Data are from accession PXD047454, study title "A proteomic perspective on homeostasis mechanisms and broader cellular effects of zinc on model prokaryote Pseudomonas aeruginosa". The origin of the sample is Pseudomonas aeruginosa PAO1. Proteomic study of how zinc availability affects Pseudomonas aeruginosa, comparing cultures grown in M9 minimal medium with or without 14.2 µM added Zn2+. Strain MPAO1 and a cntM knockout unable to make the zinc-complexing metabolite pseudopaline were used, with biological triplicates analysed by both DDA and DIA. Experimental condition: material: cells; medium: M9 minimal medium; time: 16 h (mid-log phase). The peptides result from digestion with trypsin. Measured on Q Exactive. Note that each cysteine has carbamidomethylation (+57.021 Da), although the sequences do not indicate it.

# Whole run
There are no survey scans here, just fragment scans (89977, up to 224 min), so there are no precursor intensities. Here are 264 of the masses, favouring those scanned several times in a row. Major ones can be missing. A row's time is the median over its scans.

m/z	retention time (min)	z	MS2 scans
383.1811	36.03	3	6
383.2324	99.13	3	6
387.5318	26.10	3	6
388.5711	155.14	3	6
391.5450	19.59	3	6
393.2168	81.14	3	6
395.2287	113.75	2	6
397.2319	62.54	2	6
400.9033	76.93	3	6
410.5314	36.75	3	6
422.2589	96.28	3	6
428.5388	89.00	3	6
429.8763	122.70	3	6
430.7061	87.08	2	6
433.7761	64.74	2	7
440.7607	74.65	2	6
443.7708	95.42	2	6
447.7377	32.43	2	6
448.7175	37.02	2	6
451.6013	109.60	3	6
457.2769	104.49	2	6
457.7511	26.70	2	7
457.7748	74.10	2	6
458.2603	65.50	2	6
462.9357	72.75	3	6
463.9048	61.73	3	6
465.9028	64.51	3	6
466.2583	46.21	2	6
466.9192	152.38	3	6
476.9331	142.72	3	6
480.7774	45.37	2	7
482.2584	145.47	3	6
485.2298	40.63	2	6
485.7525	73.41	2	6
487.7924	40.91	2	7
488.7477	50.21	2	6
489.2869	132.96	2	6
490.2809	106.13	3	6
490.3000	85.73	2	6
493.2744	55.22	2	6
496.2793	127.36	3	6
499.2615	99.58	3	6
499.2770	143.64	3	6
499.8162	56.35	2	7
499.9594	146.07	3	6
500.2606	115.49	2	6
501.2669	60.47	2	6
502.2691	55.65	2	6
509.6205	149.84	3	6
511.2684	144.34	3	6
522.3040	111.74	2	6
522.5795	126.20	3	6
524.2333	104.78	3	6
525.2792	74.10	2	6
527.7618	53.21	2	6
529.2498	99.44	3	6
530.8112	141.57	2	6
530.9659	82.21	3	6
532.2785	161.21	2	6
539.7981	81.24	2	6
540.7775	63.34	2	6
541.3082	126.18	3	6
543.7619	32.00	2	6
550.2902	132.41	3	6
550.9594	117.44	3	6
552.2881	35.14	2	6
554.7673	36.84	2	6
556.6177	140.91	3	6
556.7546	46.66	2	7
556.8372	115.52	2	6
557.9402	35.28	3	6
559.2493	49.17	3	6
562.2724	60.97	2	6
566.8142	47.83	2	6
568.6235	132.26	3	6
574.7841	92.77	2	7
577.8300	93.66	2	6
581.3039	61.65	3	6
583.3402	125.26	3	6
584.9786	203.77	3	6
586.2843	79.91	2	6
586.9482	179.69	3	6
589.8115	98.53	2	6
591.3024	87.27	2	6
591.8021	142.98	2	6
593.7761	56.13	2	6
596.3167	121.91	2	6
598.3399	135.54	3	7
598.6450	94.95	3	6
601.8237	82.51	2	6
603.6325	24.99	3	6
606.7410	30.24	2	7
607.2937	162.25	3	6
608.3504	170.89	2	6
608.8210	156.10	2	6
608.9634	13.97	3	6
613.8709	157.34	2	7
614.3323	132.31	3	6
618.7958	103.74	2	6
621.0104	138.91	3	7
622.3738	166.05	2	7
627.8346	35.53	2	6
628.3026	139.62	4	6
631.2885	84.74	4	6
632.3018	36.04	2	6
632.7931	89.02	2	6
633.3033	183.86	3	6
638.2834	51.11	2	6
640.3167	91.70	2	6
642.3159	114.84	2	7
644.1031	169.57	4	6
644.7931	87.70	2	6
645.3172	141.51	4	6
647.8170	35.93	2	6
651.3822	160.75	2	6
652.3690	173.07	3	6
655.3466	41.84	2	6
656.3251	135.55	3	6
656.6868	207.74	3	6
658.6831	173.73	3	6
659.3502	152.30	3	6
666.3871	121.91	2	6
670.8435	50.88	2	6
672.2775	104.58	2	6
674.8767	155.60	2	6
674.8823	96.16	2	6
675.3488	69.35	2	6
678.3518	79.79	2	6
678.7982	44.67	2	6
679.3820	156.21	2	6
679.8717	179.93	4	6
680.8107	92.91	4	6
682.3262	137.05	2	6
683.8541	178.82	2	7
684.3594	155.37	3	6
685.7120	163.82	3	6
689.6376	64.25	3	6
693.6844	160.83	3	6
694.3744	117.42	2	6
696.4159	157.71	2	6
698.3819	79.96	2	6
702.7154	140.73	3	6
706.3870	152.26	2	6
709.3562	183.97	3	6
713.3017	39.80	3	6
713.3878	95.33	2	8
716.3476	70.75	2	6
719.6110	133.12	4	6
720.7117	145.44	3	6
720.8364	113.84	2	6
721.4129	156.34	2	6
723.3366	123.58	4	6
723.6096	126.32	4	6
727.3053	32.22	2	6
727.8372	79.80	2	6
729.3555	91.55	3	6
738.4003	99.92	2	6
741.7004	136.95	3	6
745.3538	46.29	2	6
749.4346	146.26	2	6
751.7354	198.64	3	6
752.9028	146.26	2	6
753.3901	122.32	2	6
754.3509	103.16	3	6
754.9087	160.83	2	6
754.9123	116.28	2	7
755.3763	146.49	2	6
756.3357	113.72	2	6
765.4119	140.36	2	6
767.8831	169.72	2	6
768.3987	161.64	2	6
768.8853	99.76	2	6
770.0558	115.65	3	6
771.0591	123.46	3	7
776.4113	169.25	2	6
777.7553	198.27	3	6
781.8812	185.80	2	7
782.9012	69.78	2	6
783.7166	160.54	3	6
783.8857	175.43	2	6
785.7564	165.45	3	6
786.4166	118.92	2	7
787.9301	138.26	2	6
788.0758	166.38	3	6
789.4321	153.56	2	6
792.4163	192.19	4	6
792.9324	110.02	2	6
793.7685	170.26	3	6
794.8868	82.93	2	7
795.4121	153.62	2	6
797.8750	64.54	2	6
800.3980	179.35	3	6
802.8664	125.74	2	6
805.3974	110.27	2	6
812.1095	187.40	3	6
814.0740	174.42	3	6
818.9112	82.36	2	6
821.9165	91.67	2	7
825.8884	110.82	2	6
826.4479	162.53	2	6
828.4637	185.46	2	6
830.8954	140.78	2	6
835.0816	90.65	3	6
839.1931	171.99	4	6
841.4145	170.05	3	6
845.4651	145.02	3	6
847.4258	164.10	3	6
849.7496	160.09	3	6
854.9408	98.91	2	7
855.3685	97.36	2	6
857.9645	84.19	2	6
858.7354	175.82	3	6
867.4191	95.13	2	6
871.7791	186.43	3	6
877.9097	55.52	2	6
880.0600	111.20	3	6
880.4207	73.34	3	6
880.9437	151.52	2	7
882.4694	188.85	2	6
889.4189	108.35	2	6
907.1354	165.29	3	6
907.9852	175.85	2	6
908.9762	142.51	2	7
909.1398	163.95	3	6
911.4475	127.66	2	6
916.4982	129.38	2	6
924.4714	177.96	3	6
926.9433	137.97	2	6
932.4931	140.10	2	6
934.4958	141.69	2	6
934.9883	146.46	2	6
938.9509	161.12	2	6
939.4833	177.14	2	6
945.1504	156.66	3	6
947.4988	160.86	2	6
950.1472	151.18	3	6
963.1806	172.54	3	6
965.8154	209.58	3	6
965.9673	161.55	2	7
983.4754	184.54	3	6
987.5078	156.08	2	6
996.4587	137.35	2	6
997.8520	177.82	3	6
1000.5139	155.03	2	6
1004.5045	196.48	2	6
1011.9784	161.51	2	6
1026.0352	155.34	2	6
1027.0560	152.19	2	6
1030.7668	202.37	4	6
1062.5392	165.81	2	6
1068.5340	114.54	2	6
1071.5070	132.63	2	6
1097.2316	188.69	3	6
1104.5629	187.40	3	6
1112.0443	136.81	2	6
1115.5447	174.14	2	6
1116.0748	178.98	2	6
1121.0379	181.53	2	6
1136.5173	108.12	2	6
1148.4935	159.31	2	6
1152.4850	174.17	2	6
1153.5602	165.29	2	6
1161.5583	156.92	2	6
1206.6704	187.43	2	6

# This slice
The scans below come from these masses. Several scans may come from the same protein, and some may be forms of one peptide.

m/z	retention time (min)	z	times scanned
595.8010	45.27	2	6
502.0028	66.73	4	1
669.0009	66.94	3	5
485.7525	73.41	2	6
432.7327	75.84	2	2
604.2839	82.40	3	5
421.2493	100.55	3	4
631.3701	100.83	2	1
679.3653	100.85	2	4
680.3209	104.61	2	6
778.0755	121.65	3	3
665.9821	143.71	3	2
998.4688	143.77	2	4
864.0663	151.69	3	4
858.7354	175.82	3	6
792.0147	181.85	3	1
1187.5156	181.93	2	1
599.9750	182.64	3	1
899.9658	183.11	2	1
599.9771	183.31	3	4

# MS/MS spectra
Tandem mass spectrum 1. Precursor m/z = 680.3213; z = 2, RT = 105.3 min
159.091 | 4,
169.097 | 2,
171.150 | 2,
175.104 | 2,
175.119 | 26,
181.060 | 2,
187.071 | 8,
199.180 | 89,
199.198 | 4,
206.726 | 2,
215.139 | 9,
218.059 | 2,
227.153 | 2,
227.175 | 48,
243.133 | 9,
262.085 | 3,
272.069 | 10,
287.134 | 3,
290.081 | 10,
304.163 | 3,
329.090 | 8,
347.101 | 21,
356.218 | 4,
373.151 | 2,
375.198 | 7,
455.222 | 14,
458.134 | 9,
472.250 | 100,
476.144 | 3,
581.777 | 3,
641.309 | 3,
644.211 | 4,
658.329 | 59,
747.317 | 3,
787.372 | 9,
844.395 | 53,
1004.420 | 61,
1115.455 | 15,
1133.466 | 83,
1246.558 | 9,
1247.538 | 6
Sequence: LLECGEWPAER, probability 99%
Protein: Bifunctional purine biosynthesis protein PurH (purH, Q9HUV9)
Fragment assignments:
159.091 | 4 = imm(W),
169.097 | 2 = int PA,
171.150 | 2 = ?,
175.104 | 2 = ?,
175.119 | 26 = y1,
181.060 | 2 = ?,
187.071 | 8 = int GE,
199.180 | 89 = a2,
199.198 | 4 = ?,
206.726 | 2 = ?,
215.139 | 9 = int LE-28,
218.059 | 2 = int CG,
227.153 | 2 = ?,
227.175 | 48 = b2,
243.133 | 9 = int LE,
262.085 | 3 = int EC-28,
272.069 | 10 = int EC-18,
287.134 | 3 = y2-17,
290.081 | 10 = int EC,
304.163 | 3 = y2,
329.090 | 8 = int ECG-18,
347.101 | 21 = int ECG,
356.218 | 4 = b3,
373.151 | 2 = int GEW,
375.198 | 7 = y3,
455.222 | 14 = y4-17,
458.134 | 9 = ?,
472.250 | 100 = y4,
476.144 | 3 = int ECGE,
581.777 | 3 = ?,
641.309 | 3 = y5-17,
644.211 | 4 = ?,
658.329 | 59 = y5,
747.317 | 3 = ?,
787.372 | 9 = y6,
844.395 | 53 = y7,
1004.420 | 61 = y8,
1115.455 | 15 = y9-18,
1133.466 | 83 = y9,
1246.558 | 9 = y10,
1247.538 | 6 = ?

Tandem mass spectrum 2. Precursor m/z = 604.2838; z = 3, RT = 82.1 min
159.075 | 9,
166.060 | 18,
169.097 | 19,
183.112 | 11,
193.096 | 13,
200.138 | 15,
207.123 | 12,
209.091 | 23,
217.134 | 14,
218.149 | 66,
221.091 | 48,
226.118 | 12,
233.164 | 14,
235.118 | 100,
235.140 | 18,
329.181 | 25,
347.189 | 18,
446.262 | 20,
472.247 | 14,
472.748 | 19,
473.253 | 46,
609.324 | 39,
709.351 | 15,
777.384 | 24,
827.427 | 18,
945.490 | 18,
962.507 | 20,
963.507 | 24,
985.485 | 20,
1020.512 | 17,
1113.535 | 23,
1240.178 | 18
Sequence: YGENPHQSAAFYVEAK, probability 90%
Protein: Bifunctional purine biosynthesis protein PurH (purH, Q9HUV9)
Fragment assignments:
159.075 | 9 = ?,
166.060 | 18 = ?,
169.097 | 19 = ?,
183.112 | 11 = ?,
193.096 | 13 = a2,
200.138 | 15 = y2-18,
207.123 | 12 = ?,
209.091 | 23 = ?,
217.134 | 14 = ?,
218.149 | 66 = y2,
221.091 | 48 = b2,
226.118 | 12 = ?,
233.164 | 14 = ?,
235.118 | 100 = ?,
235.140 | 18 = ?,
329.181 | 25 = y3-18,
347.189 | 18 = y3,
446.262 | 20 = y4,
472.247 | 14 = ?,
472.748 | 19 = ?,
473.253 | 46 = ?,
609.324 | 39 = y5,
709.351 | 15 = ?,
777.384 | 24 = ?,
827.427 | 18 = y7,
945.490 | 18 = ?,
962.507 | 20 = ?,
963.507 | 24 = ?,
985.485 | 20 = y9,
1020.512 | 17 = ?,
1113.535 | 23 = ?,
1240.178 | 18 = ?

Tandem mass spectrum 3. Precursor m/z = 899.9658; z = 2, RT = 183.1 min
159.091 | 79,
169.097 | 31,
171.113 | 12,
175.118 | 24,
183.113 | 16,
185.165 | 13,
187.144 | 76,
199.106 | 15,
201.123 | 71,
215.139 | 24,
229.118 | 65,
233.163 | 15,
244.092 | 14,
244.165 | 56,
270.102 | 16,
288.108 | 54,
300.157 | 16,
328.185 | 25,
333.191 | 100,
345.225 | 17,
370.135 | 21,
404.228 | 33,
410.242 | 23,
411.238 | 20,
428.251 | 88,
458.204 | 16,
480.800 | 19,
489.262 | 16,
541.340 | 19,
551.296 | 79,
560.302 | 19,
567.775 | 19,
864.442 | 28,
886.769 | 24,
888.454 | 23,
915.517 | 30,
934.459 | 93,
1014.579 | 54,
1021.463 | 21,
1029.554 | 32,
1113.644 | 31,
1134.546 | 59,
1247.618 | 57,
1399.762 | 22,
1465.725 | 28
Sequence: APTEQEIHDLIFAWK selected as M+1, probability 99%
Protein: Bifunctional purine biosynthesis protein PurH (purH, Q9HUV9)
Fragment assignments:
159.091 | 79 = imm(W),
169.097 | 31 = b2,
171.113 | 12 = ?,
175.118 | 24 = ?,
183.113 | 16 = ?,
185.165 | 13 = ?,
187.144 | 76 = ?,
199.106 | 15 = ?,
201.123 | 71 = ?,
215.139 | 24 = ?,
229.118 | 65 = ?,
233.163 | 15 = ?,
244.092 | 14 = ?,
244.165 | 56 = ?,
270.102 | 16 = ?,
288.108 | 54 = ?,
300.157 | 16 = ?,
328.185 | 25 = ?,
333.191 | 100 = y2,
345.225 | 17 = ?,
370.135 | 21 = ?,
404.228 | 33 = y3,
410.242 | 23 = ?,
411.238 | 20 = ?,
428.251 | 88 = ?,
458.204 | 16 = ?,
480.800 | 19 = ?,
489.262 | 16 = ?,
541.340 | 19 = ?,
551.296 | 79 = y4,
560.302 | 19 = ?,
567.775 | 19 = b10^2,
864.442 | 28 = ?,
886.769 | 24 = ?,
888.454 | 23 = ?,
915.517 | 30 = ?,
934.459 | 93 = ?,
1014.579 | 54 = ?,
1021.463 | 21 = b9,
1029.554 | 32 = y8,
1113.644 | 31 = ?,
1134.546 | 59 = b10,
1247.618 | 57 = b11,
1399.762 | 22 = y11,
1465.725 | 28 = b13

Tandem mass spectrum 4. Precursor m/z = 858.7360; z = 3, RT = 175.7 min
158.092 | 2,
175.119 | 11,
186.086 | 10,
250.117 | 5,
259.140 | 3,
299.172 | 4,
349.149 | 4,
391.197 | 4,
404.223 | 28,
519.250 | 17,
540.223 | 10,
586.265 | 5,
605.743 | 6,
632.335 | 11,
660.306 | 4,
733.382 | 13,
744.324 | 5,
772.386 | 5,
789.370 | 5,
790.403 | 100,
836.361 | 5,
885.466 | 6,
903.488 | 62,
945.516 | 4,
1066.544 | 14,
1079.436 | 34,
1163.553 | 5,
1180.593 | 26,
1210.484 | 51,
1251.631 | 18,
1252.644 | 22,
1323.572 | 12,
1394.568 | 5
Sequence: AFEHTSAYDGMIANYLGTIDQTR, probability 99%
Protein: Bifunctional purine biosynthesis protein PurH (purH, Q9HUV9)
Fragment assignments:
158.092 | 2 = y1-17,
175.119 | 11 = y1,
186.086 | 10 = int AN,
250.117 | 5 = ?,
259.140 | 3 = y2-17,
299.172 | 4 = int IAN,
349.149 | 4 = int ANY,
391.197 | 4 = int NYL,
404.223 | 28 = y3,
519.250 | 17 = y4,
540.223 | 10 = b10^2,
586.265 | 5 = b5,
605.743 | 6 = b11^2,
632.335 | 11 = y5,
660.306 | 4 = ?,
733.382 | 13 = y6,
744.324 | 5 = b7,
772.386 | 5 = y7-18,
789.370 | 5 = ?,
790.403 | 100 = y7,
836.361 | 5 = b15^2,
885.466 | 6 = y8-18,
903.488 | 62 = y8,
945.516 | 4 = ?,
1066.544 | 14 = y9,
1079.436 | 34 = b10,
1163.553 | 5 = y10-17,
1180.593 | 26 = y10,
1210.484 | 51 = b11,
1251.631 | 18 = y11,
1252.644 | 22 = y11 iso1,
1323.572 | 12 = b12,
1394.568 | 5 = ?

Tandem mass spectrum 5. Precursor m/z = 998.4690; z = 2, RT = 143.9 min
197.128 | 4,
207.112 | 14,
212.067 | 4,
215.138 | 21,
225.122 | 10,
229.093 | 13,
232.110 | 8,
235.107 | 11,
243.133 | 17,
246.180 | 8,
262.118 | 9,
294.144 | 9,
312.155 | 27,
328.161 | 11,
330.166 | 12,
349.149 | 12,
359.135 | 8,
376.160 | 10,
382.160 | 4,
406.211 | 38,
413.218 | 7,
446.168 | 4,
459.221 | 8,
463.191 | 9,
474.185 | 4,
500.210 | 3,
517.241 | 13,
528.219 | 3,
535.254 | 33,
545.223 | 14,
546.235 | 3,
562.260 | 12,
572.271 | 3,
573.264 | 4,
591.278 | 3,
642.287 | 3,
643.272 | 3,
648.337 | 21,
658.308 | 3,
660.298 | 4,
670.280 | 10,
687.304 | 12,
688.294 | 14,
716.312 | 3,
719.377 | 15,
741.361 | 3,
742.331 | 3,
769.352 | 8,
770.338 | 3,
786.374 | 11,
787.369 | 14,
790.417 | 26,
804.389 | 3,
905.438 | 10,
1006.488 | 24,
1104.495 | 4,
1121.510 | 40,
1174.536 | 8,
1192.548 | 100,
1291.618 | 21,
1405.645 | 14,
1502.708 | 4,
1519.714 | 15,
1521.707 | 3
Sequence: ELSFNNVADTDAALECVK, probability 99%
Protein: Bifunctional purine biosynthesis protein PurH (purH, Q9HUV9)
Fragment assignments:
197.128 | 4 = ?,
207.112 | 14 = int SF-28,
212.067 | 4 = ?,
215.138 | 21 = a2,
225.122 | 10 = b2-18,
229.093 | 13 = int NN,
232.110 | 8 = ?,
235.107 | 11 = int SF,
243.133 | 17 = b2,
246.180 | 8 = y2,
262.118 | 9 = int FN,
294.144 | 9 = ?,
312.155 | 27 = b3-18,
328.161 | 11 = int NNV,
330.166 | 12 = b3,
349.149 | 12 = int SFN,
359.135 | 8 = ?,
376.160 | 10 = int FNN,
382.160 | 4 = ?,
406.211 | 38 = y3,
413.218 | 7 = ?,
446.168 | 4 = ?,
459.221 | 8 = b4-18,
463.191 | 9 = int SFNN,
474.185 | 4 = ?,
500.210 | 3 = ?,
517.241 | 13 = y4-18,
528.219 | 3 = ?,
535.254 | 33 = y4,
545.223 | 14 = ?,
546.235 | 3 = ?,
562.260 | 12 = ?,
572.271 | 3 = ?,
573.264 | 4 = b5-18,
591.278 | 3 = b5,
642.287 | 3 = ?,
643.272 | 3 = ?,
648.337 | 21 = y5,
658.308 | 3 = ?,
660.298 | 4 = ?,
670.280 | 10 = ?,
687.304 | 12 = b6-18,
688.294 | 14 = b6-17,
716.312 | 3 = ?,
719.377 | 15 = y6,
741.361 | 3 = ?,
742.331 | 3 = ?,
769.352 | 8 = ?,
770.338 | 3 = ?,
786.374 | 11 = b7-18,
787.369 | 14 = b7-17,
790.417 | 26 = y7,
804.389 | 3 = b7,
905.438 | 10 = y8,
1006.488 | 24 = y9,
1104.495 | 4 = y10-17,
1121.510 | 40 = y10,
1174.536 | 8 = y11-18,
1192.548 | 100 = y11,
1291.618 | 21 = y12,
1405.645 | 14 = ?,
1502.708 | 4 = ?,
1519.714 | 15 = y14,
1521.707 | 3 = ?

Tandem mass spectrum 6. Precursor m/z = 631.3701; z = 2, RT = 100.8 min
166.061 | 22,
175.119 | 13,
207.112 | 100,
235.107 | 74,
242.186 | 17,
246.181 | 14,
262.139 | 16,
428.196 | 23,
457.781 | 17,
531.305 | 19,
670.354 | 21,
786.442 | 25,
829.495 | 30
Sequence: SFLKPACVIVK, probability 90%
Protein: Bifunctional purine biosynthesis protein PurH (purH, Q9HUV9)
Fragment assignments:
166.061 | 22 = ?,
175.119 | 13 = ?,
207.112 | 100 = a2,
235.107 | 74 = b2,
242.186 | 17 = int LK,
246.181 | 14 = y2,
262.139 | 16 = ?,
428.196 | 23 = int PACV,
457.781 | 17 = y8^2,
531.305 | 19 = ?,
670.354 | 21 = ?,
786.442 | 25 = y7,
829.495 | 30 = ?

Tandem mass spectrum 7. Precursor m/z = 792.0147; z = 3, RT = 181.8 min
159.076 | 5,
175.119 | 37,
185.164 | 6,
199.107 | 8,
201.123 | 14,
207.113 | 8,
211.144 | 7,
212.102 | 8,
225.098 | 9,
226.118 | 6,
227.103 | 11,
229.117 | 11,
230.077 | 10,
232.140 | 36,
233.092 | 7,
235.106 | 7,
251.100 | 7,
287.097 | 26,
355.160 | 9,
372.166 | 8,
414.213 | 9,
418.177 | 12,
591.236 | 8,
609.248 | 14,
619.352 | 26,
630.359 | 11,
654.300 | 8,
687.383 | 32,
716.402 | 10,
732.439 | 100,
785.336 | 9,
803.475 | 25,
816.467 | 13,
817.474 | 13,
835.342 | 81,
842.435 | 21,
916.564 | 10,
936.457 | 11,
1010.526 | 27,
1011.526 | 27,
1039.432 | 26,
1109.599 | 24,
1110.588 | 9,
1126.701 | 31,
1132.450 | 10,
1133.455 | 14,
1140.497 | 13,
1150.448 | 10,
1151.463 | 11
Sequence: DNGISAVEVADYTGFPEMMDGR, probability 90%
Protein: Bifunctional purine biosynthesis protein PurH (purH, Q9HUV9)
Fragment assignments:
159.076 | 5 = ?,
175.119 | 37 = y1,
185.164 | 6 = ?,
199.107 | 8 = ?,
201.123 | 14 = ?,
207.113 | 8 = ?,
211.144 | 7 = ?,
212.102 | 8 = ?,
225.098 | 9 = ?,
226.118 | 6 = ?,
227.103 | 11 = ?,
229.117 | 11 = ?,
230.077 | 10 = b2,
232.140 | 36 = y2,
233.092 | 7 = ?,
235.106 | 7 = ?,
251.100 | 7 = ?,
287.097 | 26 = b3,
355.160 | 9 = ?,
372.166 | 8 = ?,
414.213 | 9 = ?,
418.177 | 12 = y7^2,
591.236 | 8 = y5-18,
609.248 | 14 = y5,
619.352 | 26 = ?,
630.359 | 11 = ?,
654.300 | 8 = ?,
687.383 | 32 = ?,
716.402 | 10 = ?,
732.439 | 100 = ?,
785.336 | 9 = ?,
803.475 | 25 = ?,
816.467 | 13 = ?,
817.474 | 13 = ?,
835.342 | 81 = y7,
842.435 | 21 = ?,
916.564 | 10 = ?,
936.457 | 11 = ?,
1010.526 | 27 = ?,
1011.526 | 27 = ?,
1039.432 | 26 = y9,
1109.599 | 24 = ?,
1110.588 | 9 = ?,
1126.701 | 31 = ?,
1132.450 | 10 = ?,
1133.455 | 14 = ?,
1140.497 | 13 = ?,
1150.448 | 10 = ?,
1151.463 | 11 = ?
Probable second peptide in the scan: HSFPQGMDYSIVYDPTIFVR, charge 3, m/z 791.38; its peaks: b2 225.098, b3 372.166, b6 654.300, y6 732.439, b7 785.336, y8 1010.526, y9 1109.599

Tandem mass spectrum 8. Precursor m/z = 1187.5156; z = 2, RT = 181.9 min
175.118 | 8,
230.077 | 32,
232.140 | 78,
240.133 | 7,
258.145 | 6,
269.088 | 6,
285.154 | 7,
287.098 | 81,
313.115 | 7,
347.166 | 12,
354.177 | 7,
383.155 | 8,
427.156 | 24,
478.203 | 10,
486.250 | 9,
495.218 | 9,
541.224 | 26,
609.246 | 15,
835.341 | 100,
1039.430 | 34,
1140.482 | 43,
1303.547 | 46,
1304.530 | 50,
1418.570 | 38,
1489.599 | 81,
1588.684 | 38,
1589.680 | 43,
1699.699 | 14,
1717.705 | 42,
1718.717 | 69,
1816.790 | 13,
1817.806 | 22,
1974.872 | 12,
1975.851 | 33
The same neutral mass as scan 7, in a different charge state and at about the same time. Recurring here: scan 7's b2, b3, y1, y2, y5, y7 and y9.
Sequence: DNGISAVEVADYTGFPEMMDGR, probability 99%
Protein: Bifunctional purine biosynthesis protein PurH (purH, Q9HUV9)
Fragment assignments:
175.118 | 8 = y1,
230.077 | 32 = b2,
232.140 | 78 = y2,
240.133 | 7 = int GIS-18,
258.145 | 6 = int GIS,
269.088 | 6 = b3-18,
285.154 | 7 = int NGI,
287.098 | 81 = b3,
313.115 | 7 = ?,
347.166 | 12 = y3,
354.177 | 7 = ?,
383.155 | 8 = b4-17,
427.156 | 24 = ?,
478.203 | 10 = y4,
486.250 | 9 = ?,
495.218 | 9 = ?,
541.224 | 26 = b6-17,
609.246 | 15 = y5,
835.341 | 100 = y7,
1039.430 | 34 = y9,
1140.482 | 43 = y10,
1303.547 | 46 = y11,
1304.530 | 50 = ?,
1418.570 | 38 = y12,
1489.599 | 81 = y13,
1588.684 | 38 = y14,
1589.680 | 43 = y14 iso1,
1699.699 | 14 = y15-18,
1717.705 | 42 = y15,
1718.717 | 69 = y15 iso1,
1816.790 | 13 = y16,
1817.806 | 22 = y16 iso1,
1974.872 | 12 = y18,
1975.851 | 33 = ?

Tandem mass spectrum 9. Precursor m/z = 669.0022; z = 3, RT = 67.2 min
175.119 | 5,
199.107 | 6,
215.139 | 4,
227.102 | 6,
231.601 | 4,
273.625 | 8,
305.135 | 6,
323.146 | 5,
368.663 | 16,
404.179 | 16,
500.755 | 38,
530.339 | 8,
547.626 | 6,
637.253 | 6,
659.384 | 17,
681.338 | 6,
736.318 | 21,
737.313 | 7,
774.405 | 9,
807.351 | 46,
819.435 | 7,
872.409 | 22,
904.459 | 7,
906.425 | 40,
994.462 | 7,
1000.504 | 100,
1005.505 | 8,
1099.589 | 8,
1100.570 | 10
Sequence: HANPCGVAVVPEDEGGIRK, probability 99%
Protein: Bifunctional purine biosynthesis protein PurH (purH, Q9HUV9)
Fragment assignments:
175.119 | 5 = ?,
199.107 | 6 = int PE-28,
215.139 | 4 = ?,
227.102 | 6 = int PE,
231.601 | 4 = ?,
273.625 | 8 = ?,
305.135 | 6 = b3-18,
323.146 | 5 = b3,
368.663 | 16 = b7^2,
404.179 | 16 = b8^2,
500.755 | 38 = y9^2,
530.339 | 8 = y5,
547.626 | 6 = ?,
637.253 | 6 = b6,
659.384 | 17 = y6,
681.338 | 6 = ?,
736.318 | 21 = b7,
737.313 | 7 = ?,
774.405 | 9 = y7,
807.351 | 46 = b8,
819.435 | 7 = ?,
872.409 | 22 = ?,
904.459 | 7 = ?,
906.425 | 40 = b9,
994.462 | 7 = ?,
1000.504 | 100 = y9,
1005.505 | 8 = b10,
1099.589 | 8 = ?,
1100.570 | 10 = ?

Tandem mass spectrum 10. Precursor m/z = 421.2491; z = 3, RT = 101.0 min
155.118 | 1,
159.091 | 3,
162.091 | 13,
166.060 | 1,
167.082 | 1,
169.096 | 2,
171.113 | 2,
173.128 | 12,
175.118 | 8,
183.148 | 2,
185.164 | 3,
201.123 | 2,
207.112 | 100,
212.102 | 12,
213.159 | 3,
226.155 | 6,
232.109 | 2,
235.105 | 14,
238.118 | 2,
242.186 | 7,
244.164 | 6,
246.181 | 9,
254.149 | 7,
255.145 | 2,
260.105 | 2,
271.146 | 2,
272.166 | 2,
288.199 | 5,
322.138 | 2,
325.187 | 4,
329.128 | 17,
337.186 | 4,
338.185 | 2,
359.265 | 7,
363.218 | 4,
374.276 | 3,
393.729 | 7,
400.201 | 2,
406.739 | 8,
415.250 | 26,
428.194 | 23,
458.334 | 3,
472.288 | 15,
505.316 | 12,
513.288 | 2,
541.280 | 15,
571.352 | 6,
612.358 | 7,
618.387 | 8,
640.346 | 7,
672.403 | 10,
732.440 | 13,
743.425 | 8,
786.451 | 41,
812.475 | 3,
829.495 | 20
The same neutral mass as scan 6, at another charge and at about the same time. Recurring here: scan 6's b2, y2 and y7.
Sequence: SFLKPACVIVK, probability 99%
Protein: Bifunctional purine biosynthesis protein PurH (purH, Q9HUV9)
Fragment assignments:
155.118 | 1 = ?,
159.091 | 3 = ?,
162.091 | 13 = ?,
166.060 | 1 = ?,
167.082 | 1 = ?,
169.096 | 2 = int PA,
171.113 | 2 = ?,
173.128 | 12 = ?,
175.118 | 8 = ?,
183.148 | 2 = ?,
185.164 | 3 = int VI-28,
201.123 | 2 = ?,
207.112 | 100 = a2,
212.102 | 12 = ?,
213.159 | 3 = int VI,
226.155 | 6 = int KP,
232.109 | 2 = int CV-28,
235.105 | 14 = b2,
238.118 | 2 = ?,
242.186 | 7 = int LK,
244.164 | 6 = ?,
246.181 | 9 = y2,
254.149 | 7 = ?,
255.145 | 2 = ?,
260.105 | 2 = int CV,
271.146 | 2 = ?,
272.166 | 2 = ?,
288.199 | 5 = ?,
322.138 | 2 = ?,
325.187 | 4 = ?,
329.128 | 17 = int PAC,
337.186 | 4 = ?,
338.185 | 2 = ?,
359.265 | 7 = y3,
363.218 | 4 = ?,
374.276 | 3 = ?,
393.729 | 7 = y7^2,
400.201 | 2 = ?,
406.739 | 8 = ?,
415.250 | 26 = precursor-18^3,
428.194 | 23 = int PACV,
458.334 | 3 = y4,
472.288 | 15 = ?,
505.316 | 12 = ?,
513.288 | 2 = ?,
541.280 | 15 = int PACVI,
571.352 | 6 = ?,
612.358 | 7 = ?,
618.387 | 8 = ?,
640.346 | 7 = int PACVIV,
672.403 | 10 = ?,
732.440 | 13 = ?,
743.425 | 8 = ?,
786.451 | 41 = y7,
812.475 | 3 = ?,
829.495 | 20 = ?

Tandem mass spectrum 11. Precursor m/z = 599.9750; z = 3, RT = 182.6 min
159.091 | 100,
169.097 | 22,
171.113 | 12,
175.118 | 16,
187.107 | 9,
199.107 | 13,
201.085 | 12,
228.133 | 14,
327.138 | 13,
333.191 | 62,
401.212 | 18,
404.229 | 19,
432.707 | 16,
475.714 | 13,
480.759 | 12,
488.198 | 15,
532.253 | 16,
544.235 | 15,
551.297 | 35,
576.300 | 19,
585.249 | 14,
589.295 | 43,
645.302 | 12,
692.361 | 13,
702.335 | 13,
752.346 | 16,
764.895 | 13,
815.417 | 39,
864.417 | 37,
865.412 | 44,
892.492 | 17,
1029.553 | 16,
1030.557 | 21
Sequence: APTEQEIHDLIFAWK, probability 99%
Protein: Bifunctional purine biosynthesis protein PurH (purH, Q9HUV9)
Fragment assignments:
159.091 | 100 = imm(W),
169.097 | 22 = b2,
171.113 | 12 = int PT-28,
175.118 | 16 = ?,
187.107 | 9 = ?,
199.107 | 13 = int PT,
201.085 | 12 = ?,
228.133 | 14 = ?,
327.138 | 13 = ?,
333.191 | 62 = y2,
401.212 | 18 = ?,
404.229 | 19 = y3,
432.707 | 16 = ?,
475.714 | 13 = ?,
480.759 | 12 = ?,
488.198 | 15 = int TEQE,
532.253 | 16 = ?,
544.235 | 15 = ?,
551.297 | 35 = y4,
576.300 | 19 = y14^3,
585.249 | 14 = int PTEQE,
589.295 | 43 = ?,
645.302 | 12 = ?,
692.361 | 13 = ?,
702.335 | 13 = ?,
752.346 | 16 = b7-17,
764.895 | 13 = y12^2,
815.417 | 39 = y13^2,
864.417 | 37 = ?,
865.412 | 44 = ?,
892.492 | 17 = y7,
1029.553 | 16 = y8,
1030.557 | 21 = ?

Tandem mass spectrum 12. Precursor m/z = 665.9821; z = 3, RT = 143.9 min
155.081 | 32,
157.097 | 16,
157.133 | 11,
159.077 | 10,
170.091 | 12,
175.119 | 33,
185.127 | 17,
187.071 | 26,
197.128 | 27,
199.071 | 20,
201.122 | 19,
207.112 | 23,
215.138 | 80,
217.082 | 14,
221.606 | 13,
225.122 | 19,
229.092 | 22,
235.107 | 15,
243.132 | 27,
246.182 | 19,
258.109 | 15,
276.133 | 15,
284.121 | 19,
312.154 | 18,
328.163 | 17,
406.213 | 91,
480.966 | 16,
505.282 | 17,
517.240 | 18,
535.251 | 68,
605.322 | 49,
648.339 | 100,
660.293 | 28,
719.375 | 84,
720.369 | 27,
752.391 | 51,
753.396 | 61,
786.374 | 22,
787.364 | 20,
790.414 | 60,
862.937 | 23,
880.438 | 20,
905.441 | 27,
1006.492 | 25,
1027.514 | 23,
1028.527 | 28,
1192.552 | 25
Same neutral mass as scan 5, in a different charge state and at about the same time. Recurring here: scan 5's y3, y4, y5, y6, y7, y8, y9 and y11.
Sequence: ELSFNNVADTDAALECVK, probability 99%
Protein: Bifunctional purine biosynthesis protein PurH (purH, Q9HUV9)
Fragment assignments:
155.081 | 32 = ?,
157.097 | 16 = ?,
157.133 | 11 = int AL-28,
159.077 | 10 = int AD-28,
170.091 | 12 = ?,
175.119 | 33 = ?,
185.127 | 17 = int AL,
187.071 | 26 = int AD,
197.128 | 27 = ?,
199.071 | 20 = int DT-18,
201.122 | 19 = int LS,
207.112 | 23 = int SF-28,
215.138 | 80 = a2,
217.082 | 14 = int DT,
221.606 | 13 = ?,
225.122 | 19 = b2-18,
229.092 | 22 = int NN,
235.107 | 15 = int SF,
243.132 | 27 = b2,
246.182 | 19 = y2,
258.109 | 15 = int DAA,
276.133 | 15 = ?,
284.121 | 19 = ?,
312.154 | 18 = b3-18,
328.163 | 17 = int NNV,
406.213 | 91 = y3,
480.966 | 16 = ?,
505.282 | 17 = ?,
517.240 | 18 = y4-18,
535.251 | 68 = y4,
605.322 | 49 = ?,
648.339 | 100 = y5,
660.293 | 28 = ?,
719.375 | 84 = y6,
720.369 | 27 = ?,
752.391 | 51 = ?,
753.396 | 61 = ?,
786.374 | 22 = b7-18,
787.364 | 20 = b7-17,
790.414 | 60 = y7,
862.937 | 23 = ?,
880.438 | 20 = ?,
905.441 | 27 = y8,
1006.492 | 25 = y9,
1027.514 | 23 = ?,
1028.527 | 28 = ?,
1192.552 | 25 = y11

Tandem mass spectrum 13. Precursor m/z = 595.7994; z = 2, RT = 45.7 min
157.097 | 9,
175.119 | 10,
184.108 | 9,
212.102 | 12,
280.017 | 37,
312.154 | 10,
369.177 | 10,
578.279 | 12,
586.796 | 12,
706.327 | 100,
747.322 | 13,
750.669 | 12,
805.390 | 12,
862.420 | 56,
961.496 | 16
Sequence: QTVGVGAGQMSR, probability 99%
Protein: Bifunctional purine biosynthesis protein PurH (purH, Q9HUV9)
Fragment assignments:
157.097 | 9 = int VG,
175.119 | 10 = y1,
184.108 | 9 = ?,
212.102 | 12 = b2-18,
280.017 | 37 = ?,
312.154 | 10 = b3-17,
369.177 | 10 = b4-17,
578.279 | 12 = y5,
586.796 | 12 = precursor-18^2,
706.327 | 100 = y7,
747.322 | 13 = ?,
750.669 | 12 = ?,
805.390 | 12 = y8,
862.420 | 56 = y9,
961.496 | 16 = y10

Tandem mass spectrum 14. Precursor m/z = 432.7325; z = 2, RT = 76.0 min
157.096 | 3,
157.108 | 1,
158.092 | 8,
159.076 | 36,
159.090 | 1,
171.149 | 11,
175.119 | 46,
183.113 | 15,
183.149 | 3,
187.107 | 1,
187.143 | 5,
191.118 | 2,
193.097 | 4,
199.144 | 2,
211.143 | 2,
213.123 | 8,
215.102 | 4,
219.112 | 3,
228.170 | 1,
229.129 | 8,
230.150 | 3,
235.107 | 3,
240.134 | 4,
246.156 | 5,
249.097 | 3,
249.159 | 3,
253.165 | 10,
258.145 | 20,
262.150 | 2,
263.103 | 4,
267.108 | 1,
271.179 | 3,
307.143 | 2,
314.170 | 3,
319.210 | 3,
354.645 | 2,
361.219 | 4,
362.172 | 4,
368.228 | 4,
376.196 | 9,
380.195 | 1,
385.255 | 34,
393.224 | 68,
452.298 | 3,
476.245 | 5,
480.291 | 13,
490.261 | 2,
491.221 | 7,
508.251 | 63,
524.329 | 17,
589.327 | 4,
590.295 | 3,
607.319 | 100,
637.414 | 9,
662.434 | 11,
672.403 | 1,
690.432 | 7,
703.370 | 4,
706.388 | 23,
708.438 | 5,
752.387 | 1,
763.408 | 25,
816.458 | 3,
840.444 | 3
Sequence: TGVVDFAR, probability 99%
Protein: Bifunctional purine biosynthesis protein PurH (purH, Q9HUV9)
Fragment assignments:
157.096 | 3 = int GV,
157.108 | 1 = y1-18,
158.092 | 8 = y1-17,
159.076 | 36 = b2,
159.090 | 1 = ?,
171.149 | 11 = int VV-28,
175.119 | 46 = y1,
183.113 | 15 = ?,
183.149 | 3 = ?,
187.107 | 1 = int VD-28,
187.143 | 5 = ?,
191.118 | 2 = int FA-28,
193.097 | 4 = ?,
199.144 | 2 = int VV,
211.143 | 2 = ?,
213.123 | 8 = ?,
215.102 | 4 = int VD,
219.112 | 3 = int FA,
228.170 | 1 = ?,
229.129 | 8 = y2-17,
230.150 | 3 = a3,
235.107 | 3 = int DF-28,
240.134 | 4 = b3-18,
246.156 | 5 = y2,
249.097 | 3 = ?,
249.159 | 3 = ?,
253.165 | 10 = ?,
258.145 | 20 = b3,
262.150 | 2 = ?,
263.103 | 4 = int DF,
267.108 | 1 = ?,
271.179 | 3 = ?,
307.143 | 2 = ?,
314.170 | 3 = int VVD,
319.210 | 3 = ?,
354.645 | 2 = ?,
361.219 | 4 = ?,
362.172 | 4 = int VDF,
368.228 | 4 = ?,
376.196 | 9 = y3-17,
380.195 | 1 = ?,
385.255 | 34 = ?,
393.224 | 68 = y3,
452.298 | 3 = ?,
476.245 | 5 = ?,
480.291 | 13 = ?,
490.261 | 2 = ?,
491.221 | 7 = y4-17,
508.251 | 63 = y4,
524.329 | 17 = ?,
589.327 | 4 = ?,
590.295 | 3 = y5-17,
607.319 | 100 = y5,
637.414 | 9 = ?,
662.434 | 11 = ?,
672.403 | 1 = ?,
690.432 | 7 = ?,
703.370 | 4 = ?,
706.388 | 23 = y6,
708.438 | 5 = ?,
752.387 | 1 = ?,
763.408 | 25 = y7,
816.458 | 3 = ?,
840.444 | 3 = ?

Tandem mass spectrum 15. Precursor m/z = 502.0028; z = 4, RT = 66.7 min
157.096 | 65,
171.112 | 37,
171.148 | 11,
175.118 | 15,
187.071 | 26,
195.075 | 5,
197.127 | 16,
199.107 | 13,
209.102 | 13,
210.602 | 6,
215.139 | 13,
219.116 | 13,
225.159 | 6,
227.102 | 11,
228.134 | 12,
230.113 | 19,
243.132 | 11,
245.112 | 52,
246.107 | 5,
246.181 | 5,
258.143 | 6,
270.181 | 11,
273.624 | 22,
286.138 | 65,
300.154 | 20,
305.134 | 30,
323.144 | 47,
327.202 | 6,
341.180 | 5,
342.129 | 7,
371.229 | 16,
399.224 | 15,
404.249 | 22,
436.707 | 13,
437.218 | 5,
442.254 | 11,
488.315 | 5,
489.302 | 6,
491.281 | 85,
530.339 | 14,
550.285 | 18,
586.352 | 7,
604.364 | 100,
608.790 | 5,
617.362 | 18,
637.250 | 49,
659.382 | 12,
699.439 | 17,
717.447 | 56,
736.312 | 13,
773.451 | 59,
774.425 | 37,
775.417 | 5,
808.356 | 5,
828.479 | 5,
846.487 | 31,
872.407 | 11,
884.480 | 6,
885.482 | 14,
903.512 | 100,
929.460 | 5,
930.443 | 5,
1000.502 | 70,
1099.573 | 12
The same neutral mass as scan 9, at another charge and at about the same time. Recurring here: that scan's b3, b6, b7, y5, y6 and y9.
Sequence: HANPCGVAVVPEDEGGIRK, probability 99%
Protein: Bifunctional purine biosynthesis protein PurH (purH, Q9HUV9)
Fragment assignments:
157.096 | 65 = ?,
171.112 | 37 = ?,
171.148 | 11 = ?,
175.118 | 15 = ?,
187.071 | 26 = ?,
195.075 | 5 = ?,
197.127 | 16 = ?,
199.107 | 13 = ?,
209.102 | 13 = b2,
210.602 | 6 = b4^2,
215.139 | 13 = ?,
219.116 | 13 = ?,
225.159 | 6 = ?,
227.102 | 11 = ?,
228.134 | 12 = int GVA,
230.113 | 19 = ?,
243.132 | 11 = ?,
245.112 | 52 = ?,
246.107 | 5 = ?,
246.181 | 5 = ?,
258.143 | 6 = ?,
270.181 | 11 = int VAV,
273.624 | 22 = ?,
286.138 | 65 = ?,
300.154 | 20 = ?,
305.134 | 30 = b3-18,
323.144 | 47 = b3,
327.202 | 6 = int GVAV,
341.180 | 5 = ?,
342.129 | 7 = int PED,
371.229 | 16 = ?,
399.224 | 15 = ?,
404.249 | 22 = ?,
436.707 | 13 = ?,
437.218 | 5 = ?,
442.254 | 11 = ?,
488.315 | 5 = ?,
489.302 | 6 = ?,
491.281 | 85 = ?,
530.339 | 14 = y5,
550.285 | 18 = y10^2,
586.352 | 7 = ?,
604.364 | 100 = ?,
608.790 | 5 = ?,
617.362 | 18 = ?,
637.250 | 49 = b6,
659.382 | 12 = y6,
699.439 | 17 = ?,
717.447 | 56 = ?,
736.312 | 13 = b7,
773.451 | 59 = ?,
774.425 | 37 = ?,
775.417 | 5 = ?,
808.356 | 5 = ?,
828.479 | 5 = ?,
846.487 | 31 = ?,
872.407 | 11 = ?,
884.480 | 6 = ?,
885.482 | 14 = ?,
903.512 | 100 = ?,
929.460 | 5 = ?,
930.443 | 5 = ?,
1000.502 | 70 = y9,
1099.573 | 12 = y10
Probable second peptide in the scan: VGEIISGTVK, charge 2, m/z 501.79; its peaks: b2 157.096, y2 246.181, b3 286.138, b4 399.224, y4 404.249, y5 491.281, y6 604.364, y7 717.447, y8 846.487, y9 903.512

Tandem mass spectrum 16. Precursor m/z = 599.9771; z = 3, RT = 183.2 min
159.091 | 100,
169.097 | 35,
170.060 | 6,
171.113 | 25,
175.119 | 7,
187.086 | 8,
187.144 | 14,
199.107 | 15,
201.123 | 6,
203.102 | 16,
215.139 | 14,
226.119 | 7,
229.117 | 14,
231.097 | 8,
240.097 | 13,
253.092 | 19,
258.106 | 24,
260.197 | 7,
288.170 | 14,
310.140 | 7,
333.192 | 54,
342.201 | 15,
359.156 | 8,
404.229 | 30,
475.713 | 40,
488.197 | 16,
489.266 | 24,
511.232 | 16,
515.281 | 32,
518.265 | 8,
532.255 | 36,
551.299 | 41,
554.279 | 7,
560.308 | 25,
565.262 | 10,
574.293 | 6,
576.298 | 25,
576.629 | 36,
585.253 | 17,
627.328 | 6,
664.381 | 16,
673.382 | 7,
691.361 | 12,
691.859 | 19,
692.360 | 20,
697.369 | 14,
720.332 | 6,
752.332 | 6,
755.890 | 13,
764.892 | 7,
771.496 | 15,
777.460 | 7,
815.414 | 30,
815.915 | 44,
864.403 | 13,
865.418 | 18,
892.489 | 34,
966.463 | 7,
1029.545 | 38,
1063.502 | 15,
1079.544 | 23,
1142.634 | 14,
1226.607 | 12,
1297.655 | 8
Same precursor as scan 11. The peaks in common include scan 11's y2, y3, y4, y7, y8, y12^2, y13^2 and y14^3.
Sequence: APTEQEIHDLIFAWK, probability 99%
Protein: Bifunctional purine biosynthesis protein PurH (purH, Q9HUV9)
Fragment assignments:
159.091 | 100 = imm(W),
169.097 | 35 = b2,
170.060 | 6 = ?,
171.113 | 25 = int PT-28,
175.119 | 7 = ?,
187.086 | 8 = ?,
187.144 | 14 = ?,
199.107 | 15 = int PT,
201.123 | 6 = int DL-28,
203.102 | 16 = int TE-28,
215.139 | 14 = ?,
226.119 | 7 = ?,
229.117 | 14 = int DL,
231.097 | 8 = int TE,
240.097 | 13 = int EQ-18,
253.092 | 19 = int HD,
258.106 | 24 = int EQ,
260.197 | 7 = ?,
288.170 | 14 = ?,
310.140 | 7 = ?,
333.192 | 54 = y2,
342.201 | 15 = int DLI,
359.156 | 8 = int TEQ,
404.229 | 30 = y3,
475.713 | 40 = ?,
488.197 | 16 = int TEQE,
489.266 | 24 = ?,
511.232 | 16 = b9^2,
515.281 | 32 = y8^2,
518.265 | 8 = ?,
532.255 | 36 = ?,
551.299 | 41 = y4,
554.279 | 7 = ?,
560.308 | 25 = ?,
565.262 | 10 = ?,
574.293 | 6 = ?,
576.298 | 25 = y14^3,
576.629 | 36 = y14^3 iso1,
585.253 | 17 = int PTEQE,
627.328 | 6 = y10-18^2,
664.381 | 16 = y5,
673.382 | 7 = ?,
691.361 | 12 = y11-18^2,
691.859 | 19 = y11-17^2,
692.360 | 20 = y11-17^2 iso1,
697.369 | 14 = ?,
720.332 | 6 = ?,
752.332 | 6 = ?,
755.890 | 13 = y12-18^2,
764.892 | 7 = y12^2,
771.496 | 15 = ?,
777.460 | 7 = y6,
815.414 | 30 = y13^2,
815.915 | 44 = y13^2 iso1,
864.403 | 13 = ?,
865.418 | 18 = ?,
892.489 | 34 = y7,
966.463 | 7 = ?,
1029.545 | 38 = y8,
1063.502 | 15 = ?,
1079.544 | 23 = ?,
1142.634 | 14 = y9,
1226.607 | 12 = ?,
1297.655 | 8 = ?

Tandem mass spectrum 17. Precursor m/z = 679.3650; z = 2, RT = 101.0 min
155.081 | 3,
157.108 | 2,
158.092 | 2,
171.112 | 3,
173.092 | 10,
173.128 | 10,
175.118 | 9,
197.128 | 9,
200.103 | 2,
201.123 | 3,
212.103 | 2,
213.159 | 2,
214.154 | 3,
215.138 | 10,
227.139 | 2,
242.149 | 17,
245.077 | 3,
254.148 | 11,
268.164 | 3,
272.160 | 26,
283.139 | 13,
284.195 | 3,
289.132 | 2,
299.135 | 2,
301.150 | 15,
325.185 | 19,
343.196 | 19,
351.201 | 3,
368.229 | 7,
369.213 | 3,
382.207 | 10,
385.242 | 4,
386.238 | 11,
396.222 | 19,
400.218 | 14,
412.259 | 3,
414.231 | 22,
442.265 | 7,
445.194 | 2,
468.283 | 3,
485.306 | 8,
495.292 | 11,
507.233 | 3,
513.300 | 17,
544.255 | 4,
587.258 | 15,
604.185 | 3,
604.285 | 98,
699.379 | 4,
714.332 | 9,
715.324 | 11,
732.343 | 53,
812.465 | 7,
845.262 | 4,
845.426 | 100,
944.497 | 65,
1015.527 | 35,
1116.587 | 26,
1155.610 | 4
Sequence: AGITAVIQPGGSMR, probability 99%
Protein: Bifunctional purine biosynthesis protein PurH (purH, Q9HUV9)
Fragment assignments:
155.081 | 3 = int PG,
157.108 | 2 = y1-18,
158.092 | 2 = y1-17,
171.112 | 3 = int GI,
173.092 | 10 = int TA,
173.128 | 10 = ?,
175.118 | 9 = y1,
197.128 | 9 = int IT-18,
200.103 | 2 = ?,
201.123 | 3 = ?,
212.103 | 2 = int PGG,
213.159 | 2 = int VI,
214.154 | 3 = a3,
215.138 | 10 = int IT,
227.139 | 2 = ?,
242.149 | 17 = b3,
245.077 | 3 = ?,
254.148 | 11 = int GIT-18,
268.164 | 3 = ?,
272.160 | 26 = int GIT,
283.139 | 13 = int QPG,
284.195 | 3 = int AVI,
289.132 | 2 = y2-17,
299.135 | 2 = int PGGS,
301.150 | 15 = ?,
325.185 | 19 = b4-18,
343.196 | 19 = b4,
351.201 | 3 = ?,
368.229 | 7 = ?,
369.213 | 3 = ?,
382.207 | 10 = ?,
385.242 | 4 = int ITAV,
386.238 | 11 = a5,
396.222 | 19 = b5-18,
400.218 | 14 = ?,
412.259 | 3 = ?,
414.231 | 22 = b5,
442.265 | 7 = ?,
445.194 | 2 = ?,
468.283 | 3 = ?,
485.306 | 8 = a6,
495.292 | 11 = b6-18,
507.233 | 3 = y5,
513.300 | 17 = b6,
544.255 | 4 = ?,
587.258 | 15 = y6-17,
604.185 | 3 = ?,
604.285 | 98 = y6,
699.379 | 4 = ?,
714.332 | 9 = y7-18,
715.324 | 11 = ?,
732.343 | 53 = y7,
812.465 | 7 = ?,
845.262 | 4 = ?,
845.426 | 100 = y8,
944.497 | 65 = y9,
1015.527 | 35 = y10,
1116.587 | 26 = y11,
1155.610 | 4 = ?

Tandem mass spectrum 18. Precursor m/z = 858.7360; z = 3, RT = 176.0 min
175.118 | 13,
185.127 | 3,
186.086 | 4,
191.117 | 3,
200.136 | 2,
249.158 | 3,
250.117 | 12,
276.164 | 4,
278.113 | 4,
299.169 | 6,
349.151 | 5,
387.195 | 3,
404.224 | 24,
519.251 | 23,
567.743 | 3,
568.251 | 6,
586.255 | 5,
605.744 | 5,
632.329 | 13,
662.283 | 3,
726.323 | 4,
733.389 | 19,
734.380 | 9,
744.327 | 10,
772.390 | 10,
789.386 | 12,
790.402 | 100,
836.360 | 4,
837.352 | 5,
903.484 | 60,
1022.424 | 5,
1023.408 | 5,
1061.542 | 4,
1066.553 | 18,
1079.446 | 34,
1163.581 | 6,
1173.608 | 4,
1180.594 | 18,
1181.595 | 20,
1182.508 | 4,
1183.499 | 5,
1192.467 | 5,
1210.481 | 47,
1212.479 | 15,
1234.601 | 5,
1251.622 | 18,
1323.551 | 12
Same precursor as scan 4 and at about the same time. The peaks in common include that scan's y4, y5, y6, y7, y8, y9, y10 and y11.
Sequence: AFEHTSAYDGMIANYLGTIDQTR, probability 99%
Protein: Bifunctional purine biosynthesis protein PurH (purH, Q9HUV9)
Fragment assignments:
175.118 | 13 = y1,
185.127 | 3 = int IA,
186.086 | 4 = int AN,
191.117 | 3 = a2,
200.136 | 2 = ?,
249.158 | 3 = ?,
250.117 | 12 = int NY-28,
276.164 | 4 = y2,
278.113 | 4 = int NY,
299.169 | 6 = int IAN,
349.151 | 5 = int ANY,
387.195 | 3 = y3-17,
404.224 | 24 = y3,
519.251 | 23 = y4,
567.743 | 3 = ?,
568.251 | 6 = b5-18,
586.255 | 5 = b5,
605.744 | 5 = b11^2,
632.329 | 13 = y5,
662.283 | 3 = b12^2,
726.323 | 4 = b7-18,
733.389 | 19 = y6,
734.380 | 9 = ?,
744.327 | 10 = b7,
772.390 | 10 = y7-18,
789.386 | 12 = ?,
790.402 | 100 = y7,
836.360 | 4 = b15^2,
837.352 | 5 = ?,
903.484 | 60 = y8,
1022.424 | 5 = b9,
1023.408 | 5 = ?,
1061.542 | 4 = ?,
1066.553 | 18 = y9,
1079.446 | 34 = b10,
1163.581 | 6 = y10-17,
1173.608 | 4 = ?,
1180.594 | 18 = y10,
1181.595 | 20 = y10 iso1,
1182.508 | 4 = ?,
1183.499 | 5 = ?,
1192.467 | 5 = b11-18,
1210.481 | 47 = b11,
1212.479 | 15 = ?,
1234.601 | 5 = y11-17,
1251.622 | 18 = y11,
1323.551 | 12 = b12

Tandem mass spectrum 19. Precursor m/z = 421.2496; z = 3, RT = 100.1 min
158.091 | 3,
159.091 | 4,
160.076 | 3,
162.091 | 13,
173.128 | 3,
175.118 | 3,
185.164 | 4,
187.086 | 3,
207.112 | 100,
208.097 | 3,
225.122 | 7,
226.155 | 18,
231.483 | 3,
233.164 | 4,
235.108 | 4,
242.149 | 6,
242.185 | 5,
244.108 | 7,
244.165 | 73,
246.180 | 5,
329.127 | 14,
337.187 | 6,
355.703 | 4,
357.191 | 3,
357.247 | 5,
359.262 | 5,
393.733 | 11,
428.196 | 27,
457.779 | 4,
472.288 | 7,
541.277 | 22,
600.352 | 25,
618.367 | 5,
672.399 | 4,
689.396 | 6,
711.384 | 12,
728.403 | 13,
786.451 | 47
Same neutral mass as scan 6, in a different charge state. Recurring here: that scan's b2, y2, y7 and y8^2.
Sequence: SFLKPACVIVK, probability 99%
Protein: Bifunctional purine biosynthesis protein PurH (purH, Q9HUV9)
Fragment assignments:
158.091 | 3 = ?,
159.091 | 4 = ?,
160.076 | 3 = ?,
162.091 | 13 = ?,
173.128 | 3 = ?,
175.118 | 3 = ?,
185.164 | 4 = ?,
187.086 | 3 = ?,
207.112 | 100 = a2,
208.097 | 3 = ?,
225.122 | 7 = ?,
226.155 | 18 = ?,
231.483 | 3 = ?,
233.164 | 4 = ?,
235.108 | 4 = b2,
242.149 | 6 = ?,
242.185 | 5 = ?,
244.108 | 7 = ?,
244.165 | 73 = ?,
246.180 | 5 = y2,
329.127 | 14 = int PAC,
337.187 | 6 = ?,
355.703 | 4 = ?,
357.191 | 3 = ?,
357.247 | 5 = ?,
359.262 | 5 = y3,
393.733 | 11 = y7^2,
428.196 | 27 = int PACV,
457.779 | 4 = y8^2,
472.288 | 7 = ?,
541.277 | 22 = int PACVI,
600.352 | 25 = ?,
618.367 | 5 = y5,
672.399 | 4 = ?,
689.396 | 6 = y6,
711.384 | 12 = ?,
728.403 | 13 = ?,
786.451 | 47 = y7

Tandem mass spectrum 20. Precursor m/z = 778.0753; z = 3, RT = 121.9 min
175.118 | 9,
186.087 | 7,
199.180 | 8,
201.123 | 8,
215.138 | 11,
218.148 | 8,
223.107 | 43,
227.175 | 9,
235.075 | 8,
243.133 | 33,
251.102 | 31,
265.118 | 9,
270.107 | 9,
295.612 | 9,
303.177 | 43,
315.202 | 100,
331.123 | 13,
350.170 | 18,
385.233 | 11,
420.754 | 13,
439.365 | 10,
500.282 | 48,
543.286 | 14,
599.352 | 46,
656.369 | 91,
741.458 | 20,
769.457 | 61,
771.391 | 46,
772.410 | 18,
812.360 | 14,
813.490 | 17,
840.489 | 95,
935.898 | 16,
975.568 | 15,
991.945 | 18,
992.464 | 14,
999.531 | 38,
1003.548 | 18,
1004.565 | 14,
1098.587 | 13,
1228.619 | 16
Sequence: unknown

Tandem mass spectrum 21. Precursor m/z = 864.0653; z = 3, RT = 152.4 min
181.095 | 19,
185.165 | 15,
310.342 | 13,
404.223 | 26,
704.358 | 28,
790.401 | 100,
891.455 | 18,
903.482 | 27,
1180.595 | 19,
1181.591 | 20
Compared with scan 4, the neutral mass is about 15.99 Da heavier. Recurring here: that scan's y3, y7, y8 and y10.
Sequence: AFEHTSAYDGM[+15.9949]IANYLGTIDQTR, probability 60%
Protein: Bifunctional purine biosynthesis protein PurH (purH, Q9HUV9), if the peptide is right
Fragment assignments:
181.095 | 19 = ?,
185.165 | 15 = ?,
310.342 | 13 = ?,
404.223 | 26 = y3,
704.358 | 28 = ?,
790.401 | 100 = y7,
891.455 | 18 = ?,
903.482 | 27 = y8,
1180.595 | 19 = y10,
1181.591 | 20 = y10 iso1

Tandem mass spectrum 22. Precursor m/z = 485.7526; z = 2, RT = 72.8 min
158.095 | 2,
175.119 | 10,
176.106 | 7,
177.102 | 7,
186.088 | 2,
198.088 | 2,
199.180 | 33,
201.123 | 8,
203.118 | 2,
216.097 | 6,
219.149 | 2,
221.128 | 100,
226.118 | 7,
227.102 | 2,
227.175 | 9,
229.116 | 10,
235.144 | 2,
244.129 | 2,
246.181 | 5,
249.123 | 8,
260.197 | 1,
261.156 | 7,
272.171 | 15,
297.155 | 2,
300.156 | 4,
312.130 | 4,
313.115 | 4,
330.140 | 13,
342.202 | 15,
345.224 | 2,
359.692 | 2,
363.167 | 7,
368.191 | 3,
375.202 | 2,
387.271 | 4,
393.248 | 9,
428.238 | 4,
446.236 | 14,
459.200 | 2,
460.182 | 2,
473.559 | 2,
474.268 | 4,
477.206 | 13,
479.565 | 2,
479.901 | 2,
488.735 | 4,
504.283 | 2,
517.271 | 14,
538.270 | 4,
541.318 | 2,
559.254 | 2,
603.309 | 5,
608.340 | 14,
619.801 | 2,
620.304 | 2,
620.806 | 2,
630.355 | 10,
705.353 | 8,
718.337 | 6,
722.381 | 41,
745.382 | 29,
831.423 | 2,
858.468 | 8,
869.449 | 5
Sequence: TFNSQFVK, probability 99%
Protein: Bifunctional purine biosynthesis protein PurH (purH, Q9HUV9)
Fragment assignments:
158.095 | 2 = ?,
175.119 | 10 = ?,
176.106 | 7 = ?,
177.102 | 7 = ?,
186.088 | 2 = ?,
198.088 | 2 = ?,
199.180 | 33 = ?,
201.123 | 8 = ?,
203.118 | 2 = ?,
216.097 | 6 = ?,
219.149 | 2 = ?,
221.128 | 100 = a2,
226.118 | 7 = ?,
227.102 | 2 = ?,
227.175 | 9 = ?,
229.116 | 10 = ?,
235.144 | 2 = ?,
244.129 | 2 = ?,
246.181 | 5 = y2,
249.123 | 8 = b2,
260.197 | 1 = ?,
261.156 | 7 = y4^2,
272.171 | 15 = ?,
297.155 | 2 = ?,
300.156 | 4 = ?,
312.130 | 4 = int NSQ-18,
313.115 | 4 = ?,
330.140 | 13 = int NSQ,
342.202 | 15 = ?,
345.224 | 2 = ?,
359.692 | 2 = ?,
363.167 | 7 = b3,
368.191 | 3 = ?,
375.202 | 2 = int QFV,
387.271 | 4 = ?,
393.248 | 9 = y3,
428.238 | 4 = ?,
446.236 | 14 = ?,
459.200 | 2 = ?,
460.182 | 2 = ?,
473.559 | 2 = ?,
474.268 | 4 = ?,
477.206 | 13 = int FNSQ,
479.565 | 2 = ?,
479.901 | 2 = ?,
488.735 | 4 = ?,
504.283 | 2 = y4-17,
517.271 | 14 = ?,
538.270 | 4 = ?,
541.318 | 2 = ?,
559.254 | 2 = ?,
603.309 | 5 = ?,
608.340 | 14 = y5,
619.801 | 2 = ?,
620.304 | 2 = ?,
620.806 | 2 = ?,
630.355 | 10 = ?,
705.353 | 8 = y6-17,
718.337 | 6 = ?,
722.381 | 41 = y6,
745.382 | 29 = ?,
831.423 | 2 = ?,
858.468 | 8 = ?,
869.449 | 5 = y7

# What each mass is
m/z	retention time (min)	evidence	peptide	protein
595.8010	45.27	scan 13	QTVGVGAGQMSR	purH
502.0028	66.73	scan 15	HANPCGVAVVPEDEGGIRK	purH
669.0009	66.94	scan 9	HANPCGVAVVPEDEGGIRK	purH
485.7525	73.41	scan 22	TFNSQFVK	purH
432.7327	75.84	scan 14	TGVVDFAR	purH
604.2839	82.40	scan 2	YGENPHQSAAFYVEAK	purH
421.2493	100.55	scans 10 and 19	SFLKPACVIVK	purH
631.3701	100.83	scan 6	SFLKPACVIVK	purH
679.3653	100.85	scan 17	AGITAVIQPGGSMR	purH
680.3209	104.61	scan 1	LLECGEWPAER	purH
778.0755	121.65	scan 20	unlabelled	-
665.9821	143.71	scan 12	ELSFNNVADTDAALECVK	purH
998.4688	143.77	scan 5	ELSFNNVADTDAALECVK	purH
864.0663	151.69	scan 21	AFEHTSAYDGM[+15.9949]IANYLGTIDQTR (uncertain)	purH, if the peptide is right
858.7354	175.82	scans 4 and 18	AFEHTSAYDGMIANYLGTIDQTR	purH
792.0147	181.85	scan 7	DNGISAVEVADYTGFPEMMDGR	purH
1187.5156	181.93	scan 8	DNGISAVEVADYTGFPEMMDGR	purH
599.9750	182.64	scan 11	APTEQEIHDLIFAWK	purH
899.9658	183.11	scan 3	APTEQEIHDLIFAWK selected as M+1	purH
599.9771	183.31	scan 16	APTEQEIHDLIFAWK	purH

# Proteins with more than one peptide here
- Scans 1, 2, 3, 4, 5, 6, 7, 8, 9, 10, 11, 12, 13, 14, 15, 16, 17, 18, 19 and 22: 12 peptides of Bifunctional purine biosynthesis protein PurH (purH, Q9HUV9). These scans cover residues 21-28, 49-70, 180-202, 216-223, 229-244, 260-307, 369-379, 414-428, 445-456 and 497-510 of its 535 residues. Scan 21 may belong here too.